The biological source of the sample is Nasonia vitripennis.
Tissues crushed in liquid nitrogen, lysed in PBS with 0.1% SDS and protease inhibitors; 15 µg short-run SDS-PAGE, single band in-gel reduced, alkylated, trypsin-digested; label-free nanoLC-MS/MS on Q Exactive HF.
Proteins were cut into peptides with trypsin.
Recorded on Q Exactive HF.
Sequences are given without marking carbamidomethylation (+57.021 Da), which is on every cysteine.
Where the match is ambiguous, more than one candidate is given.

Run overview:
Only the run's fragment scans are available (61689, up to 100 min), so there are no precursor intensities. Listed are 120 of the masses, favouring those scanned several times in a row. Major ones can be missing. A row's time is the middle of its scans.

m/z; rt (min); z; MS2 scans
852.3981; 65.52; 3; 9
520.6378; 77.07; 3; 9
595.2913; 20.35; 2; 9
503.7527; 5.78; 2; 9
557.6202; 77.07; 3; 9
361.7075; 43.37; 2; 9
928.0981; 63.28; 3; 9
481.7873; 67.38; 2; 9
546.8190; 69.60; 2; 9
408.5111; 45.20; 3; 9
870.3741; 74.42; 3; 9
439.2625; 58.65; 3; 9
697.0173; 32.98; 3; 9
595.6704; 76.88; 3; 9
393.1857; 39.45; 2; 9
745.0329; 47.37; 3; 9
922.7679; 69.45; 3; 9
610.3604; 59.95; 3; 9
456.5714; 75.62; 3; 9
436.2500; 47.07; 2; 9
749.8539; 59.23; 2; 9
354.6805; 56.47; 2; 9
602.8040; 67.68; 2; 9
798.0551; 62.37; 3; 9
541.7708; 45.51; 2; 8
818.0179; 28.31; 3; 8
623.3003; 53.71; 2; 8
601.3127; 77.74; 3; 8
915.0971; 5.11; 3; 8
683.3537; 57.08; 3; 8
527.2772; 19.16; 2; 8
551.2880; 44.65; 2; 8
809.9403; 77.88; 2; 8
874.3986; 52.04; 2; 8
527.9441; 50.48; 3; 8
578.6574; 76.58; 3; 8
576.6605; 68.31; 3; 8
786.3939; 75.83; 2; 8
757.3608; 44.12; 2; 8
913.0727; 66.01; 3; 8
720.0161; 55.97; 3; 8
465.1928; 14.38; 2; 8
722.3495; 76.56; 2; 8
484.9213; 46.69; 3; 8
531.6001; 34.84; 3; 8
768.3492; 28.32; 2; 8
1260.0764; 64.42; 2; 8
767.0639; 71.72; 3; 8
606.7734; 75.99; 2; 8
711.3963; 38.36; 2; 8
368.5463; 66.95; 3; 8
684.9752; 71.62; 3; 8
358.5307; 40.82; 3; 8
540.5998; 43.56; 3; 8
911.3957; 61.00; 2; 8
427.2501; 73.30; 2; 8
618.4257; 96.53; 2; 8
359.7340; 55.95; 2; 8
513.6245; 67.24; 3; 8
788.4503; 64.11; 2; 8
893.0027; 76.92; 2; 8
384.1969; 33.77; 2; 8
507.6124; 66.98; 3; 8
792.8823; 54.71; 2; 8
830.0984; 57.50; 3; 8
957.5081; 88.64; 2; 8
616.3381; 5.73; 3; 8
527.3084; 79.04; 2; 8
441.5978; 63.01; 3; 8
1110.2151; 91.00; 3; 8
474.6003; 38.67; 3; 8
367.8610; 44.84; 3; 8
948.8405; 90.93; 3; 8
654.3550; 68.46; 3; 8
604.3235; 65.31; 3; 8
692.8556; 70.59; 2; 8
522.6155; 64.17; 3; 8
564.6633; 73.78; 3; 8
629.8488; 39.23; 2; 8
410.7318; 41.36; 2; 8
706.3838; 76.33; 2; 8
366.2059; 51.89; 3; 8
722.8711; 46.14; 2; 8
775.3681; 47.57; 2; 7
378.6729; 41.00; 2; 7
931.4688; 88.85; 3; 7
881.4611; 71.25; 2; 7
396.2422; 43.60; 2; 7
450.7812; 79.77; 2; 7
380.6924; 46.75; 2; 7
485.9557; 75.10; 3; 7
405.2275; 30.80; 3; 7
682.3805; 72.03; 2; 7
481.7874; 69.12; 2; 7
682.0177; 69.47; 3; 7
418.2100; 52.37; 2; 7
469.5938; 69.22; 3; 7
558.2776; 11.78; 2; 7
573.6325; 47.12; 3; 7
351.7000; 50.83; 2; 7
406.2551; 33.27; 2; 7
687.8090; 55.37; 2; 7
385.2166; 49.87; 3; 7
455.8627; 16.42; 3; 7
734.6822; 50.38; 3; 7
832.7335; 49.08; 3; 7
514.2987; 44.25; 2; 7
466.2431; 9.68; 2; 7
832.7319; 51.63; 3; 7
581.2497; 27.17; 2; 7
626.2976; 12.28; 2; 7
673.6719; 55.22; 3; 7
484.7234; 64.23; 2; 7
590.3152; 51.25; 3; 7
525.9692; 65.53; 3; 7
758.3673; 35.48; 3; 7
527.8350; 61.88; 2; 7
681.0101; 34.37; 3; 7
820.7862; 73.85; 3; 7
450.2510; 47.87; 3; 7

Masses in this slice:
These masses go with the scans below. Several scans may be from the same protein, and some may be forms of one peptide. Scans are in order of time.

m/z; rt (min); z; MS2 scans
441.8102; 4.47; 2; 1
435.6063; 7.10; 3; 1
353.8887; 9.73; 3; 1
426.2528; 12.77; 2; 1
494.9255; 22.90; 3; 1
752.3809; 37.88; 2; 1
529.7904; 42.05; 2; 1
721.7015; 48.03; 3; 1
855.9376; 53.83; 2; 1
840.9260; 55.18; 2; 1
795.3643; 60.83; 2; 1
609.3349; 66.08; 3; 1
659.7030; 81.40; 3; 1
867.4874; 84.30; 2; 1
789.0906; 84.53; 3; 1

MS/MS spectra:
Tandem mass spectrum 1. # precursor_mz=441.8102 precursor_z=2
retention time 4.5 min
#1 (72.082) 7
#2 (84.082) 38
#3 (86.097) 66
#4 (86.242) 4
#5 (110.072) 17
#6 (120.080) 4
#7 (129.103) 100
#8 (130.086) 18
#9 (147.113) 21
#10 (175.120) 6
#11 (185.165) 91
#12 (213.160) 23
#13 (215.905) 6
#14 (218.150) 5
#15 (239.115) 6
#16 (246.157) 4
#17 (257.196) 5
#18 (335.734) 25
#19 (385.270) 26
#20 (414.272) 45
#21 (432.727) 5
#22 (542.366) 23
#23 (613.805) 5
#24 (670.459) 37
Peak annotations: 147.113: y1 +K; 218.150: y2 +A; 414.272: y4 +PV; 542.366: y5 +K; 670.459: y6 +K; 335.734: y6++; 385.270: y7++ +V; 213.160: b2 +IV; 129.103: y1-H2O; 130.086: y1-NH3; 185.165: a2; 257.196: int KK; 72.082: immonium V; 84.082: immonium K-NH3; 86.097: immonium L/I
Leading candidate: IVKKPVAK, almost certain, 99%
From: H15 domain-containing protein (100124021, A0A7M7T6L3)

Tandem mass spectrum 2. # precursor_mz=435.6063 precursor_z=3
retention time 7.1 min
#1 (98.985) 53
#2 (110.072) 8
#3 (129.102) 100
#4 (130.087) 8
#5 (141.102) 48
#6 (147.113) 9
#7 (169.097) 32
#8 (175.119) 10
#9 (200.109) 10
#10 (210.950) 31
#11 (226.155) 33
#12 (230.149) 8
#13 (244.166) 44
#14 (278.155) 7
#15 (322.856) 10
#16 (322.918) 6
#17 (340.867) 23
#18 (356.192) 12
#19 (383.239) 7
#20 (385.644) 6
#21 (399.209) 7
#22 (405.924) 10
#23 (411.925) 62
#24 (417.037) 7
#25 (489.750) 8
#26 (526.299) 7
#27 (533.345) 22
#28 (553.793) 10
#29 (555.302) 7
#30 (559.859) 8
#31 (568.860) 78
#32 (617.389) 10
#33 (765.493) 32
Peak annotations: 147.113: y1 +K; 244.166: y2 +P; 765.493: y7; 533.345: y10++ +ATK; 568.860: y11++ +A; 617.389: y12++ +P; 411.925: y12+++; 169.097: b2 +AP; 383.239: b8++; 129.102: y1-H2O; 130.087: y1-NH3; 226.155: y2-H2O; 559.859: y11-H2O++; 141.102: a2; 230.149: int TK
Leading candidate: APAATKPKAPKPK, almost certain, 99%
From: H15 domain-containing protein (100124021, A0A7M7T6L3)

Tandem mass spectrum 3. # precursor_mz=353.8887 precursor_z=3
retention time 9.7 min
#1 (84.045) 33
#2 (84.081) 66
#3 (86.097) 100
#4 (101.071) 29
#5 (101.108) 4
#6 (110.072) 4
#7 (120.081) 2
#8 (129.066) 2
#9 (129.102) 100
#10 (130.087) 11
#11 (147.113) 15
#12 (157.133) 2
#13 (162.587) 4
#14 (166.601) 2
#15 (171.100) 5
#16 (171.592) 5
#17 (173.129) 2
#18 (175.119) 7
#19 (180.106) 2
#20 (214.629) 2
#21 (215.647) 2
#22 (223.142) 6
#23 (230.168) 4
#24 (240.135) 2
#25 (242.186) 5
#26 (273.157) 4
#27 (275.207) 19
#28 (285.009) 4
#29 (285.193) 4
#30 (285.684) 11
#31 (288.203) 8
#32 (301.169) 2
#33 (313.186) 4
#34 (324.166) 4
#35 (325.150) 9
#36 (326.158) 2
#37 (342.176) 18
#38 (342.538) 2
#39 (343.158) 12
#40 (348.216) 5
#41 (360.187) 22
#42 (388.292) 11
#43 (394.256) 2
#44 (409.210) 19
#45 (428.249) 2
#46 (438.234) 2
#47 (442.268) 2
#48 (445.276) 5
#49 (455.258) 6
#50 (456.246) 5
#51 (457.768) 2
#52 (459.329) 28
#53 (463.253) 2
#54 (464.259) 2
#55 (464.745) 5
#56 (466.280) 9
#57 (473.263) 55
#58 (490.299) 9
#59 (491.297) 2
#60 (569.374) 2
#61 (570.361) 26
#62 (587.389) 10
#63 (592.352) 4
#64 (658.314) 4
Peak annotations: 147.113: y1 +K; 275.207: y2 +K; 388.292: y3 +I; 459.329: y4 +A; 230.168: y4++; 587.389: y5 +Q; 394.256: y7++ +SL; 466.280: y9++ +GS; 273.157: b3 +KGS; 360.187: b4 +S; 301.169: b6++ +LQ; 129.102: y1-H2O; 130.087: y1-NH3; 570.361: y5-NH3; 285.684: y5-NH3++; 457.768: y9-NH3++; 342.176: b4-H2O; 343.158: b4-NH3; 171.592: b4-H2O++; 455.258: b5-H2O; 456.246: b5-NH3; 101.108: a1; 348.216: prec-NH3+++; 242.186: int IK; 313.186: int LQA; 84.045: immonium Q-NH3; 84.081: immonium K-NH3; 86.097: immonium L/I; 101.071: immonium Q
Leading candidate: KGSSLQAIKK, almost certain, 99%
From: H15 domain-containing protein (100124021, A0A7M7T6L3)

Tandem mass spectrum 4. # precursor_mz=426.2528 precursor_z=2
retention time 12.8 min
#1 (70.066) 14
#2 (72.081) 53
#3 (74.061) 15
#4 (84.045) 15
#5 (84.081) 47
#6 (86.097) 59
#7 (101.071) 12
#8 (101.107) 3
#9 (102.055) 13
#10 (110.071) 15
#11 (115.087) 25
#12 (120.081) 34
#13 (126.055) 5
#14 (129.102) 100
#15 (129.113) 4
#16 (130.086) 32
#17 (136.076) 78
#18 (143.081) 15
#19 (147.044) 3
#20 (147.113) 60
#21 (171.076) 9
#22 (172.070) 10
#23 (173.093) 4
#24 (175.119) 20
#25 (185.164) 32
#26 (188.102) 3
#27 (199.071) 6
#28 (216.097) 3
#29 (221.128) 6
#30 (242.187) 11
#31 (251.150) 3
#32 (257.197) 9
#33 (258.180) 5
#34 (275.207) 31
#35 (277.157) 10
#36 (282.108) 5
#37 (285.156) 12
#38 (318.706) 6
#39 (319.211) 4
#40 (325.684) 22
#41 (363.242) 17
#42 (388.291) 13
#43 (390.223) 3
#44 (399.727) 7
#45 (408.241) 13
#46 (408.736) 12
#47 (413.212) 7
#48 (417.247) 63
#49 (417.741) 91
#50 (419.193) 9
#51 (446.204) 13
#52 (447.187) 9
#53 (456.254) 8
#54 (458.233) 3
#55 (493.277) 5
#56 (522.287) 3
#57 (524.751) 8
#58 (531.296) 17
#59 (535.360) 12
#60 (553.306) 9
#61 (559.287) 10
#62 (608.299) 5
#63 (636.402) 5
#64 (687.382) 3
Peak annotations: 147.113: y1 +K; 275.207: y2 +K; 388.291: y3 +I; 535.360: y4 +F; 636.402: y5 +T; 318.706: y5++; 216.097: b2 +QS; 129.102: y1-H2O; 130.086: y1-NH3; 257.197: y2-H2O; 258.180: y2-NH3; 199.071: b2-NH3; 446.204: b4-H2O; 447.187: b4-NH3; 559.287: b5-H2O; 687.382: b6-H2O; 101.071: a1; 188.102: a2; 417.247: prec-H2O++; 417.741: prec-NH3++; 242.187: int IK; 74.061: immonium T; 84.045: immonium Q-NH3; 84.081: immonium K-NH3; 86.097: immonium L/I; 101.107: immonium K; 120.081: immonium F
Leading candidate: QSTFIKK, almost certain, 99%
From: a variant or close relative of H15 domain-containing protein (100124021, A0A7M7T6L3)

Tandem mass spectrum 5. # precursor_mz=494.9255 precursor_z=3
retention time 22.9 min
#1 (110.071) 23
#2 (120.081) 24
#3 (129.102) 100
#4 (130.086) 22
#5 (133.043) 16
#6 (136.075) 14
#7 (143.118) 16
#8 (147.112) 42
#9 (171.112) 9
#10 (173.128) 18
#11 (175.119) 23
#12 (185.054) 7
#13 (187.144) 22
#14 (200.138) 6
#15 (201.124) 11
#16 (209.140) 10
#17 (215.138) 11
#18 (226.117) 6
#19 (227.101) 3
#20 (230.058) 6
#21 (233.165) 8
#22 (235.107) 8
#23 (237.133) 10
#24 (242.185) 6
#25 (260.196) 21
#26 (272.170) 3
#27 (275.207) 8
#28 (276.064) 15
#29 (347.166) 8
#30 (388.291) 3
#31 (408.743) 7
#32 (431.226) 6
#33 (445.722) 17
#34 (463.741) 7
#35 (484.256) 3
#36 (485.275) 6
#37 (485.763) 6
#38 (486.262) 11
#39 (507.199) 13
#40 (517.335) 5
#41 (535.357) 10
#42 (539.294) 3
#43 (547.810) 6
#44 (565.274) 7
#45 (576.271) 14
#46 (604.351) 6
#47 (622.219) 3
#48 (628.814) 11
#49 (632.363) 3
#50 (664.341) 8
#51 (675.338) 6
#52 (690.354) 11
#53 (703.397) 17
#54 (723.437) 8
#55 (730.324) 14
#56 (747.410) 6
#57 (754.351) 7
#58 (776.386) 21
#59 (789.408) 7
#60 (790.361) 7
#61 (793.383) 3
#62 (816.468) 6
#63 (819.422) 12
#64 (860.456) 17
Relative to scan 4, the neutral mass is about 631.26 Da heavier. The peaks in common include that scan's y1, y2, y3 and y4.
Peak annotations: 147.112: y1 +K; 275.207: y2 +K; 388.291: y3 +I; 535.357: y4 +F; 723.437: y6 +ST; 547.810: y9++ +DKQ; 604.351: y10++ +I; 276.064: b2 +CD; 129.102: y1-H2O; 130.086: y1-NH3; 539.294: y9-NH3++; 133.043: a1; 120.081: immonium F
Leading candidate: CDIDKQSTFIKK, almost certain, 99%
From: a variant or close relative of H15 domain-containing protein (100124021, A0A7M7T6L3)

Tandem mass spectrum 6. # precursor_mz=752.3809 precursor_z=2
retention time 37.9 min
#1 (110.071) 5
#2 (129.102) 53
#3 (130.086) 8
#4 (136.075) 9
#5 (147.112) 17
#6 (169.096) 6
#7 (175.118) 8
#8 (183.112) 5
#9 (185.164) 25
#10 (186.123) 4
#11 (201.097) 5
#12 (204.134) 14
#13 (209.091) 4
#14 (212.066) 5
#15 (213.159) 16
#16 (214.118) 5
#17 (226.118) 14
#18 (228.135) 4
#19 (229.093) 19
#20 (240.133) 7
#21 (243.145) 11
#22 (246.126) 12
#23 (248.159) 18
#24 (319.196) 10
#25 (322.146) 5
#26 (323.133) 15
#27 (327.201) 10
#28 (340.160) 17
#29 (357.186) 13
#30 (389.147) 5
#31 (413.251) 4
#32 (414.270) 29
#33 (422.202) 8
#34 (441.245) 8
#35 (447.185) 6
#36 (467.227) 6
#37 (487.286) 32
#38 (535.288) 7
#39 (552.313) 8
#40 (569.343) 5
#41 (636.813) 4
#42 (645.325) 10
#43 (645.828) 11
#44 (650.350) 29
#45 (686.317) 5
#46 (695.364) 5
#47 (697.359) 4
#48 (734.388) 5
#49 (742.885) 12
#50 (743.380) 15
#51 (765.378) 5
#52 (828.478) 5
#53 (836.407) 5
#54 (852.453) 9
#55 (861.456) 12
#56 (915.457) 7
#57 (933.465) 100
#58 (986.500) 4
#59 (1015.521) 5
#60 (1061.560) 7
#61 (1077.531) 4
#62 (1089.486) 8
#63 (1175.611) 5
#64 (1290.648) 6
Peak annotations: nothing assigned
Leading candidate: not identified

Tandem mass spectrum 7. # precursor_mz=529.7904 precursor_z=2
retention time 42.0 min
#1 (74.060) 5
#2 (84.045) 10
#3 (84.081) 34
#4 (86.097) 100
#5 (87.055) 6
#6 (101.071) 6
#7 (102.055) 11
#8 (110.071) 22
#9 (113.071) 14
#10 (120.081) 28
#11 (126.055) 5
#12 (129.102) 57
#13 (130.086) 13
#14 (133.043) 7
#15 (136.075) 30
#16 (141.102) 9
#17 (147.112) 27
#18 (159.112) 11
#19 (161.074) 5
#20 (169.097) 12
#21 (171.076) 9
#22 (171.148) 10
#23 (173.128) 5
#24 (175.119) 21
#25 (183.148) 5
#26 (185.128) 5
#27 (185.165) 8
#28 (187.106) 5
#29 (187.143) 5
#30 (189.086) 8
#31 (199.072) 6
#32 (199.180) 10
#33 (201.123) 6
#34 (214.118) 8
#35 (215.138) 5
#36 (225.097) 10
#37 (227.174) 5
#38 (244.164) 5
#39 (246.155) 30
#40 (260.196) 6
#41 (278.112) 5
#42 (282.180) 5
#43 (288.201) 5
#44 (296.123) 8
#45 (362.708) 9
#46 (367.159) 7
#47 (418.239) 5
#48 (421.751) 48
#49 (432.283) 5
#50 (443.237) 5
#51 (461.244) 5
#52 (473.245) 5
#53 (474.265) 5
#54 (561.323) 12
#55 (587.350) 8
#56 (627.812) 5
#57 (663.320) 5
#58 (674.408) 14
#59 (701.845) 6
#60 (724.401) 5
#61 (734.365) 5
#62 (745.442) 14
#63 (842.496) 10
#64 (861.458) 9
Peak annotations: 147.112: y1 +K; 260.196: y2 +L; 432.283: y4 +TA; 561.323: y5 +E; 674.408: y6 +L; 745.442: y7 +A; 842.496: y8 +P; 421.751: y8++; 129.102: y1-H2O; 130.086: y1-NH3; 199.072: b2-H2O; 296.123: b3-H2O; 367.159: b4-H2O; 102.055: a1; 189.086: a2; 282.180: int PAL; 74.060: immonium T; 84.045: immonium E-H2O; 84.081: immonium K-NH3; 86.097: immonium L/I
Leading candidate: ESPALETALK, almost certain, 99%
From: protein-histidine N-methyltransferase (A0A7M7IUH5)

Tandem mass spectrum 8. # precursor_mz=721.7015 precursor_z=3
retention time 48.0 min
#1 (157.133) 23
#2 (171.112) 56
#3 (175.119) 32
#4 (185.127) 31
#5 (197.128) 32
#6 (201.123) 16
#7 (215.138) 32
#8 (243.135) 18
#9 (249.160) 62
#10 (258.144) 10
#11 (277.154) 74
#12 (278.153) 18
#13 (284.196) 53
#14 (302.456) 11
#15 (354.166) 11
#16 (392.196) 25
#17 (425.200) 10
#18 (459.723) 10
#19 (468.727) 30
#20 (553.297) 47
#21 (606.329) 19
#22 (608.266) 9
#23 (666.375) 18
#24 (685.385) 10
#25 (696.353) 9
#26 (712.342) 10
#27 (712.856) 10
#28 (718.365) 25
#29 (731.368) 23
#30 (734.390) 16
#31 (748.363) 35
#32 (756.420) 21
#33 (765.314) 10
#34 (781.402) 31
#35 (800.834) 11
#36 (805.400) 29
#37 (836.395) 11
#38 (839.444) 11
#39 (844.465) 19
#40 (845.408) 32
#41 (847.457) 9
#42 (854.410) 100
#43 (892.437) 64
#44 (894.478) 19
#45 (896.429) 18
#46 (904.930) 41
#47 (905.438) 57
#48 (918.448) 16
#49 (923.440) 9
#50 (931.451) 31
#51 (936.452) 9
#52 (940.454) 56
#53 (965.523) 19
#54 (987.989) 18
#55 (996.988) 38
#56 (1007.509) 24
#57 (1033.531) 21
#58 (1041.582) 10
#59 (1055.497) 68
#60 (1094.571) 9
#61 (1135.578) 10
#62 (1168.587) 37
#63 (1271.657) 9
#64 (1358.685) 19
Peak annotations: 278.153: y2 +MK; 392.196: y3 +N; 606.329: y5 +TL; 734.390: y6 +Q; 847.457: y7 +L; 1033.531: y9 +GE; 1271.657: y11 +HT; 1358.685: y12 +S; 748.363: y13++ +H; 854.410: y15++ +PD; 904.930: y16++ +T; 940.454: y17++ +A; 996.988: y18++ +L; 171.112: b2 +GI; 284.196: b3 +L; 892.437: b9; 845.408: y15-H2O++; 896.429: y16-NH3++; 931.451: y17-H2O++; 987.989: y18-H2O++; 157.133: int LA-CO; 185.127: int LA; 197.128: int TL-H2O; 215.138: int TL; 243.135: int EL; 905.438: y16++ 13C
Leading candidate: GILATPDHSHTGELQTLNMK, almost certain, 99%
From: Isocitrate dehydrogenase [NAD] subunit, mitochondrial (A0A7M7QYD1)

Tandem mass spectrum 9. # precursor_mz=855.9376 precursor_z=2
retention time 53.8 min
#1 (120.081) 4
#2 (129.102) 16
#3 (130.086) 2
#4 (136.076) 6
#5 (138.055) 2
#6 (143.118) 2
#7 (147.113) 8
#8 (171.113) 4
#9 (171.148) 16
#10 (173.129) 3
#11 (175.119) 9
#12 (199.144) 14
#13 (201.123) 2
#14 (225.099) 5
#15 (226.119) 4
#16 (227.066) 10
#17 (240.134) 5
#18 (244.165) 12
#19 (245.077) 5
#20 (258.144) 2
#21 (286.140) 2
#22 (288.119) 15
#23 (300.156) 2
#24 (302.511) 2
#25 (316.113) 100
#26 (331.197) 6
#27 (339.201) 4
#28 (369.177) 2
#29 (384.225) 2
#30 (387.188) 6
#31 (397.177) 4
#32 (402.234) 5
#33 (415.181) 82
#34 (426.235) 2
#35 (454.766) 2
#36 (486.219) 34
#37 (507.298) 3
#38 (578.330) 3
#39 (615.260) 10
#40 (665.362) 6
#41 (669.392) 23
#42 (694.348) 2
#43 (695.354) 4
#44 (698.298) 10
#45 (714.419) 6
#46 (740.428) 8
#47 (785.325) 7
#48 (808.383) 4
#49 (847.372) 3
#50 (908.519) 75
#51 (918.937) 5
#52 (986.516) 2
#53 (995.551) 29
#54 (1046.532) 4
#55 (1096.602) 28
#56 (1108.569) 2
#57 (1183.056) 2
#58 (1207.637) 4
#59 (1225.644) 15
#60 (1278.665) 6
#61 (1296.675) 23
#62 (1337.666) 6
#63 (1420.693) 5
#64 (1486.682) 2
Peak annotations: 147.113: y1 +K; 244.165: y2 +P; 331.197: y3 +S; 402.234: y4 +A; 669.392: y7 +PAV; 740.428: y8 +A; 908.519: y10 +PA; 454.766: y10++; 995.551: y11 +S; 1096.602: y12 +T; 1225.644: y13 +E; 1296.675: y14 +A; 245.077: b2 +[+42.0106]-SD; 316.113: b3 +A; 415.181: b4 +V; 486.219: b5 +A; 615.260: b6 +E; 129.102: y1-H2O; 130.086: y1-NH3; 384.225: y4-H2O; 1207.637: y13-H2O; 1278.665: y14-H2O; 227.066: b2-H2O; 698.298: b7-H2O; 785.325: b8-H2O; 288.119: a3; 387.188: a4; 143.118: int AV-CO; 171.113: int AV; 240.134: int PAA; 258.144: int VAS; 286.140: int DAV; 300.156: int VAE; 339.201: int APAV; 426.235: int PAVAS
Leading candidate: [+42.0106]-SDAVAETSPAAPAVASPK, highly likely, 90%
From: a variant or close relative of H15 domain-containing protein (100124021, A0A7M7T6L3)

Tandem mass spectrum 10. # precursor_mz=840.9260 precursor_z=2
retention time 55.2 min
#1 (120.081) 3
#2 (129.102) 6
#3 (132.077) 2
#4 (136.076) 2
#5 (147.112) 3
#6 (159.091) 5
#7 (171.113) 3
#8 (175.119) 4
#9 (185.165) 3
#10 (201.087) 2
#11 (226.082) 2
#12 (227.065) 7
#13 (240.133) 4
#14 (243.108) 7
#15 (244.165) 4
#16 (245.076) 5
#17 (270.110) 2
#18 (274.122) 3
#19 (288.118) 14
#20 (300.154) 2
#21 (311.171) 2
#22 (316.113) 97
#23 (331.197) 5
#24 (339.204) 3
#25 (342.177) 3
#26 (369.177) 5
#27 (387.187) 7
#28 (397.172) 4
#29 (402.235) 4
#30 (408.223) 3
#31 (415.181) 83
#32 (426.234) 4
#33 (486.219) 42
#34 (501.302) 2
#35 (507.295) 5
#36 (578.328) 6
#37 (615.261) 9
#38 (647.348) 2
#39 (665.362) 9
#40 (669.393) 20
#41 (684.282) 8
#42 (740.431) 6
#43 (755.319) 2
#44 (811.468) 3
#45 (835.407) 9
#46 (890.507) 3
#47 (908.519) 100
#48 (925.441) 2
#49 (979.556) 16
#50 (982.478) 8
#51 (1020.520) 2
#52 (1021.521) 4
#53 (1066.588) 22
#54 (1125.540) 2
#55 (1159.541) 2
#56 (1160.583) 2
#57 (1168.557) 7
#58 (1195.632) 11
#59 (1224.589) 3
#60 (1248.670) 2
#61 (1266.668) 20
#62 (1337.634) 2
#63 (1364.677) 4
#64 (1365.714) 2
Peak annotations: 147.112: y1 +K; 244.165: y2 +P; 331.197: y3 +S; 402.235: y4 +A; 501.302: y5 +V; 669.393: y7 +PA; 740.431: y8 +A; 811.468: y9 +A; 908.519: y10 +P; 979.556: y11 +A; 1066.588: y12 +S; 1195.632: y13 +E; 1266.668: y14 +A; 245.076: b2 +[+42.0106]-SD; 316.113: b3 +A; 415.181: b4 +V; 486.219: b5 +A; 615.261: b6 +E; 129.102: y1-H2O; 890.507: y10-H2O; 227.065: b2-H2O; 397.172: b4-H2O; 684.282: b7-H2O; 755.319: b8-H2O; 288.118: a3; 387.187: a4; 171.113: int AV; 201.087: int AE; 240.133: int APA; 300.154: int VAE; 311.171: int APAA; 339.204: int APAV; 408.223: int PAAPA; 426.234: int PAVAS; 507.295: int PAAPAV
Leading candidate: [+42.0106]-SDAVAESAPAAPAVASPK, almost certain, 99%
From: H15 domain-containing protein (100124021, A0A7M7T6L3)
Likely also present: LCAESIKNNEPVWFGCEVSKR (3+, m/z 841.74): 175.119: y1; 274.122: b2; 835.407: y7; 982.478: y8; 1159.541: b10; 1168.557: y9; 1364.677: y11

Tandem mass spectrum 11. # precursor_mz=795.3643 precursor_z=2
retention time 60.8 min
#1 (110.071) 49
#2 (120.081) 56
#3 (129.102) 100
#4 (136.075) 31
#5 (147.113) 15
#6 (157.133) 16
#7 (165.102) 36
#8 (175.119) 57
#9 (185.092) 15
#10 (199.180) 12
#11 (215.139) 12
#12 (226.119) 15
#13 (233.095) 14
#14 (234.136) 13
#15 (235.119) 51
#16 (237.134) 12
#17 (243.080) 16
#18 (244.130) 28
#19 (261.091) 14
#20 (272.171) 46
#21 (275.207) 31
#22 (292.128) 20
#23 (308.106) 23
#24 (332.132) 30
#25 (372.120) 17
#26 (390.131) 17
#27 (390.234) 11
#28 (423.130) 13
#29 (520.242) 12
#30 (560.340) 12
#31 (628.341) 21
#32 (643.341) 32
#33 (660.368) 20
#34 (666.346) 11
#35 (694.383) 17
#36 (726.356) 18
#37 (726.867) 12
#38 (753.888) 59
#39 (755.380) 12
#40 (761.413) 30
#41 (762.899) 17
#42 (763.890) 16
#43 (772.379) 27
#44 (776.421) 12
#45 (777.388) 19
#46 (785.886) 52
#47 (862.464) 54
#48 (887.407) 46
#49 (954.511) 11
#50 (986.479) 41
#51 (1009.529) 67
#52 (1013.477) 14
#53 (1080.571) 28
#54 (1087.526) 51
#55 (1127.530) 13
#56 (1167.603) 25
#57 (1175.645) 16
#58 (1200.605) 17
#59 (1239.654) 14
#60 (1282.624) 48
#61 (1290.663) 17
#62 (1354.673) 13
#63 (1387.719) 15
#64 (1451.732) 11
Peak annotations: 175.119: y1 +R; 660.368: y6; 761.413: y7 +T; 862.464: y8 +T; 1009.529: y9 +F; 1080.571: y10 +A; 1167.603: y11 +S; 1282.624: y12 +D; 308.106: b2 +FC; 423.130: b3 +D; 643.341: y6-NH3; 120.081: immonium F
Leading candidate: FCDSAFTTSGELVR, almost certain, 99%
From: C2H2-type domain-containing protein (A0A7M7H6S9)
Likely also present: EMELTVDEPIEER (2+, m/z 795.37): 261.091: b2; 390.131: b3; 772.379: y6; 887.407: y7; 986.479: y8; 1087.526: y9; 1200.605: y10

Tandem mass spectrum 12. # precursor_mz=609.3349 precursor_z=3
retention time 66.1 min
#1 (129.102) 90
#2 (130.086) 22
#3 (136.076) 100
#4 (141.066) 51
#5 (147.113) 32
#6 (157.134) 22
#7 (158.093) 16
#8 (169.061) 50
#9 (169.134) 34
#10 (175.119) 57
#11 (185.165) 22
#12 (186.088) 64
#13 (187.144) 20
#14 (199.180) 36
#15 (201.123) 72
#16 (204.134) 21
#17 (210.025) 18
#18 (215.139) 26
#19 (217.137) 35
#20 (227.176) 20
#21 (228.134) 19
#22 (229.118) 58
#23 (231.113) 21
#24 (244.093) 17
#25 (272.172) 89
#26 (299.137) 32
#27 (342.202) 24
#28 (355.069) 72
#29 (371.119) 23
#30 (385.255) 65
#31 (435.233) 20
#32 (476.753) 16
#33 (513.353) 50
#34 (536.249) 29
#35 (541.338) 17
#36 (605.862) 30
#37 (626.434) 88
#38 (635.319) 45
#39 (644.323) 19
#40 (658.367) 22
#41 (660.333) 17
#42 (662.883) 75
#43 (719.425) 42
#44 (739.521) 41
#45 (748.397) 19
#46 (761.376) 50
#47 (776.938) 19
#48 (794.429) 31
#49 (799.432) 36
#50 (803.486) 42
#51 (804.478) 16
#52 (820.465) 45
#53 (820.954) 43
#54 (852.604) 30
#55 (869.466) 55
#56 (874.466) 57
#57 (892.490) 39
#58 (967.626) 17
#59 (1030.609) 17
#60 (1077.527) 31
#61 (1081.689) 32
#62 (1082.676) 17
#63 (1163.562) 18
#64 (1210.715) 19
Peak annotations: 175.119: y1 +R; 272.172: y2 +P; 385.255: y3 +I; 513.353: y4 +K; 626.434: y5 +L; 739.521: y6 +I; 852.604: y7 +L; 967.626: y8 +D; 541.338: y9++ +N; 1210.715: y10 +E; 605.862: y10++; 662.883: y11++ +N; 719.425: y12++ +L; 776.938: y13++ +D; 186.088: b2 +AN; 169.061: b2-NH3; 371.119: b4-NH3; 158.093: a2; 342.202: int DLI
Leading candidate: ANSDLNENDLILKIPR with an M+1 precursor, almost certain, 99%
From: protein-histidine N-methyltransferase (A0A7M7IUH5)

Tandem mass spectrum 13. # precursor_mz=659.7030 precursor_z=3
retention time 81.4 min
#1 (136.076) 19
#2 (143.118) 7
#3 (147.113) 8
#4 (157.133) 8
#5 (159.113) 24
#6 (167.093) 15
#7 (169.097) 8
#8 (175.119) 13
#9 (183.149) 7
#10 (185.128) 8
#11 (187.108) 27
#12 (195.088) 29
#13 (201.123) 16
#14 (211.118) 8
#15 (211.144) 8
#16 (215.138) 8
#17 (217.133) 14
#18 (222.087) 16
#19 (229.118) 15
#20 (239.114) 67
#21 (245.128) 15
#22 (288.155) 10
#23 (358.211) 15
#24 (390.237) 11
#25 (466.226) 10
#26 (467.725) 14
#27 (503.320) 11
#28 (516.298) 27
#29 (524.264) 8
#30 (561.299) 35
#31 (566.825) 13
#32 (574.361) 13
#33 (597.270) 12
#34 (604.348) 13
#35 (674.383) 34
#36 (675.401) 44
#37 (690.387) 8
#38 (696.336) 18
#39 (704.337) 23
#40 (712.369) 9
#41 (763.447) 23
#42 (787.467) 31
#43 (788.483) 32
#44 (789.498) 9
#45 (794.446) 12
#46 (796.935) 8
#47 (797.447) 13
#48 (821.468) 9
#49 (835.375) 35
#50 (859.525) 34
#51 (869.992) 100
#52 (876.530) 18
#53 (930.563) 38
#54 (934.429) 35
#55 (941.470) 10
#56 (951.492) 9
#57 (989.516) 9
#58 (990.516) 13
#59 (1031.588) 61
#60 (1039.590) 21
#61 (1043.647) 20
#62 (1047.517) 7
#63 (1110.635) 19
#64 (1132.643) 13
Peak annotations: 147.113: y1 +K; 390.237: y3 +KD; 503.320: y4 +L; 574.361: y5 +A; 675.401: y6 +T; 788.483: y7 +I; 859.525: y8 +A; 930.563: y9 +A; 1043.647: y10 +L; 821.468: y16++; 869.992: y17++ +P; 239.114: b2 +TH; 288.155: b6++; 704.337: b7 +E; 835.375: b8 +M; 467.725: b9++ +V; 1047.517: b10 +L; 524.264: b10++; 187.108: y3-NH3++; 211.118: a2; 157.133: int LA-CO; 169.097: int PA; 185.128: int LA; 215.138: int IT; 466.226: int PPAAE; 597.270: int PPAAEM
Leading candidate: THPPAAEMVLAAITALKDK, highly likely, 90%
From: H15 domain-containing protein (100124021, A0A7M7T6L3)

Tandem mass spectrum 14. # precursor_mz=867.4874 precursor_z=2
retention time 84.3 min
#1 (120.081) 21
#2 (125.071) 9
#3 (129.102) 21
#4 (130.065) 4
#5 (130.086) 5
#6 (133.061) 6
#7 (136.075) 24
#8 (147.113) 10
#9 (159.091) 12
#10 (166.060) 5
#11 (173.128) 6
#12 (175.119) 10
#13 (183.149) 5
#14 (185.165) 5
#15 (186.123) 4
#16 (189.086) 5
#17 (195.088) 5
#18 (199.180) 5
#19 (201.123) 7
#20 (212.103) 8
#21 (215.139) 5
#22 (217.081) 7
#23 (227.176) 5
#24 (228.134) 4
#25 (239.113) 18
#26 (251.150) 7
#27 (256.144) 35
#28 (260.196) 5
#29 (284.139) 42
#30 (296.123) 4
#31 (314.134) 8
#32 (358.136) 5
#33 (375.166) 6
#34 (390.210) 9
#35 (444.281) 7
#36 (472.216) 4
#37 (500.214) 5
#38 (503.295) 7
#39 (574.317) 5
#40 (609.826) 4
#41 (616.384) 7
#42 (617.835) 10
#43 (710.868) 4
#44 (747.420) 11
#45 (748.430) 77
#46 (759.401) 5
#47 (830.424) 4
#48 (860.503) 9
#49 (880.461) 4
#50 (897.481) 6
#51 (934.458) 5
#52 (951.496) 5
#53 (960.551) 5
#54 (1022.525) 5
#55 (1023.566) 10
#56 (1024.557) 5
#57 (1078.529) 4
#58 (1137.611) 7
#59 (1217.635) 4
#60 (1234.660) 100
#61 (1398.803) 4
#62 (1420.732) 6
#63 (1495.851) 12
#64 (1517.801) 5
Compared with scan 13, this peptide measures about 243.13 Da lighter. The peaks in common include that scan's b2 and y1. Shifted by that mass, divided by the ion's charge: scan 13's y4 to 260.196 (y2 here), y17++ to 748.430 (y15++ here).
Peak annotations: 147.113: y1 +K; 260.196: y2 +L; 1398.803: y14; 1495.851: y15 +P; 748.430: y15++; 239.113: b2 +TH; 129.102: y1-H2O; 130.086: y1-NH3
Leading candidate: THPPAAEMVLAAITALK, highly likely, 90%
From: H15 domain-containing protein (100124021, A0A7M7T6L3)

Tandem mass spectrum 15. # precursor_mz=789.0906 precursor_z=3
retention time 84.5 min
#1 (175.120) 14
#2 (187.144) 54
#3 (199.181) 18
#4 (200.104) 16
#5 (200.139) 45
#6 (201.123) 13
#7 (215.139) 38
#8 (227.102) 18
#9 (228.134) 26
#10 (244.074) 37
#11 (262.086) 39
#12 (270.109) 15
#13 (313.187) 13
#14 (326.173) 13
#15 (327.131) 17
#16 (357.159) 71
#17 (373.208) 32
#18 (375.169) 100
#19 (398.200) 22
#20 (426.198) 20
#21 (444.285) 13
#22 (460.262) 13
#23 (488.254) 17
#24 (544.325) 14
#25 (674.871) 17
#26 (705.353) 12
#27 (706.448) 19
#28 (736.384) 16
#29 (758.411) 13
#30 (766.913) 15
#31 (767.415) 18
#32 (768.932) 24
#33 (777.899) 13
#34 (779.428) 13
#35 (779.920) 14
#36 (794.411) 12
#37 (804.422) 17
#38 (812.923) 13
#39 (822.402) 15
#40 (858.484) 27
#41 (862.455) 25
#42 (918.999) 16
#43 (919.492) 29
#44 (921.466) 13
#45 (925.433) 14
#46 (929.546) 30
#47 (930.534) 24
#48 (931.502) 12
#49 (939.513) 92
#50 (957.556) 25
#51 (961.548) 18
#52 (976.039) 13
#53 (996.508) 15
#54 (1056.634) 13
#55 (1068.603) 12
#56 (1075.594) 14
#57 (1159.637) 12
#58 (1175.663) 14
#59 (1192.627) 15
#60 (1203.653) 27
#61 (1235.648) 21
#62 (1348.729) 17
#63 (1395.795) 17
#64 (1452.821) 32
Peak annotations: 544.325: y4; 858.484: y7 +SVQ; 957.556: y8 +V; 1056.634: y9 +V; 1395.795: y12 +PEL; 1452.821: y13 +G; 939.513: y18++; 262.086: b2 +CT; 375.169: b3 +L; 488.254: b4 +I; 244.074: b2-H2O; 357.159: b3-H2O; 460.262: a4; 270.109: int PGD; 327.131: int PGDG; 426.198: int PGDGV
Leading candidate: CTLIPGDGVGPELVVSVQHIFK, highly likely, 90%
From: Isocitrate dehydrogenase [NAD] subunit, mitochondrial (A0A7M7QYD1)

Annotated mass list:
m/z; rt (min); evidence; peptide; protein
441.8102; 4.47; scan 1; IVKKPVAK; H15 domain-containing protein (A0A7M7T6L3)
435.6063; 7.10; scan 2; APAATKPKAPKPK; H15 domain-containing protein (A0A7M7T6L3)
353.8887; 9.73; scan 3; KGSSLQAIKK; H15 domain-containing protein (A0A7M7T6L3)
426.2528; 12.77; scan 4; QSTFIKK; a variant or close relative of H15 domain-containing protein (A0A7M7T6L3)
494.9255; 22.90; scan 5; CDIDKQSTFIKK; a variant or close relative of H15 domain-containing protein (A0A7M7T6L3)
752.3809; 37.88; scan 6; unknown; -
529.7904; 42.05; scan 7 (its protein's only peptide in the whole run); ESPALETALK; protein-histidine N-methyltransferase (A0A7M7IUH5) (rests on one peptide)
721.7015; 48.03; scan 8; GILATPDHSHTGELQTLNMK; Isocitrate dehydrogenase [NAD] subunit, mitochondrial (A0A7M7QYD1)
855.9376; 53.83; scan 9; [+42.0106]-SDAVAETSPAAPAVASPK; a variant or close relative of H15 domain-containing protein (A0A7M7T6L3)
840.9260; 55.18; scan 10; [+42.0106]-SDAVAESAPAAPAVASPK; H15 domain-containing protein (A0A7M7T6L3)
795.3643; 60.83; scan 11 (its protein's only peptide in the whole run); FCDSAFTTSGELVR; C2H2-type domain-containing protein (A0A7M7H6S9) (rests on one peptide)
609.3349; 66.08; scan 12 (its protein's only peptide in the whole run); ANSDLNENDLILKIPR with an M+1 precursor; protein-histidine N-methyltransferase (A0A7M7IUH5) (rests on one peptide)
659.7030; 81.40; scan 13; THPPAAEMVLAAITALKDK; H15 domain-containing protein (A0A7M7T6L3)
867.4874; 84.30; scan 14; THPPAAEMVLAAITALK; H15 domain-containing protein (A0A7M7T6L3)
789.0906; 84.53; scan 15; CTLIPGDGVGPELVVSVQHIFK; Isocitrate dehydrogenase [NAD] subunit, mitochondrial (A0A7M7QYD1)

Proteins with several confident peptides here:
- Scans 1, 2, 3, 4, 5, 9, 10, 13 and 14: 9 peptides of H15 domain-containing protein (100124021, A0A7M7T6L3) or of its close relatives.
- Scans 7 and 12: 2 peptides of protein-histidine N-methyltransferase (A0A7M7IUH5). These scans cover residues 110-125 and 197-206 of its 480 residues.
- Scans 8 and 15: 2 peptides of Isocitrate dehydrogenase [NAD] subunit, mitochondrial (A0A7M7QYD1). These scans cover residues 43-64 and 104-123 of its 373 residues.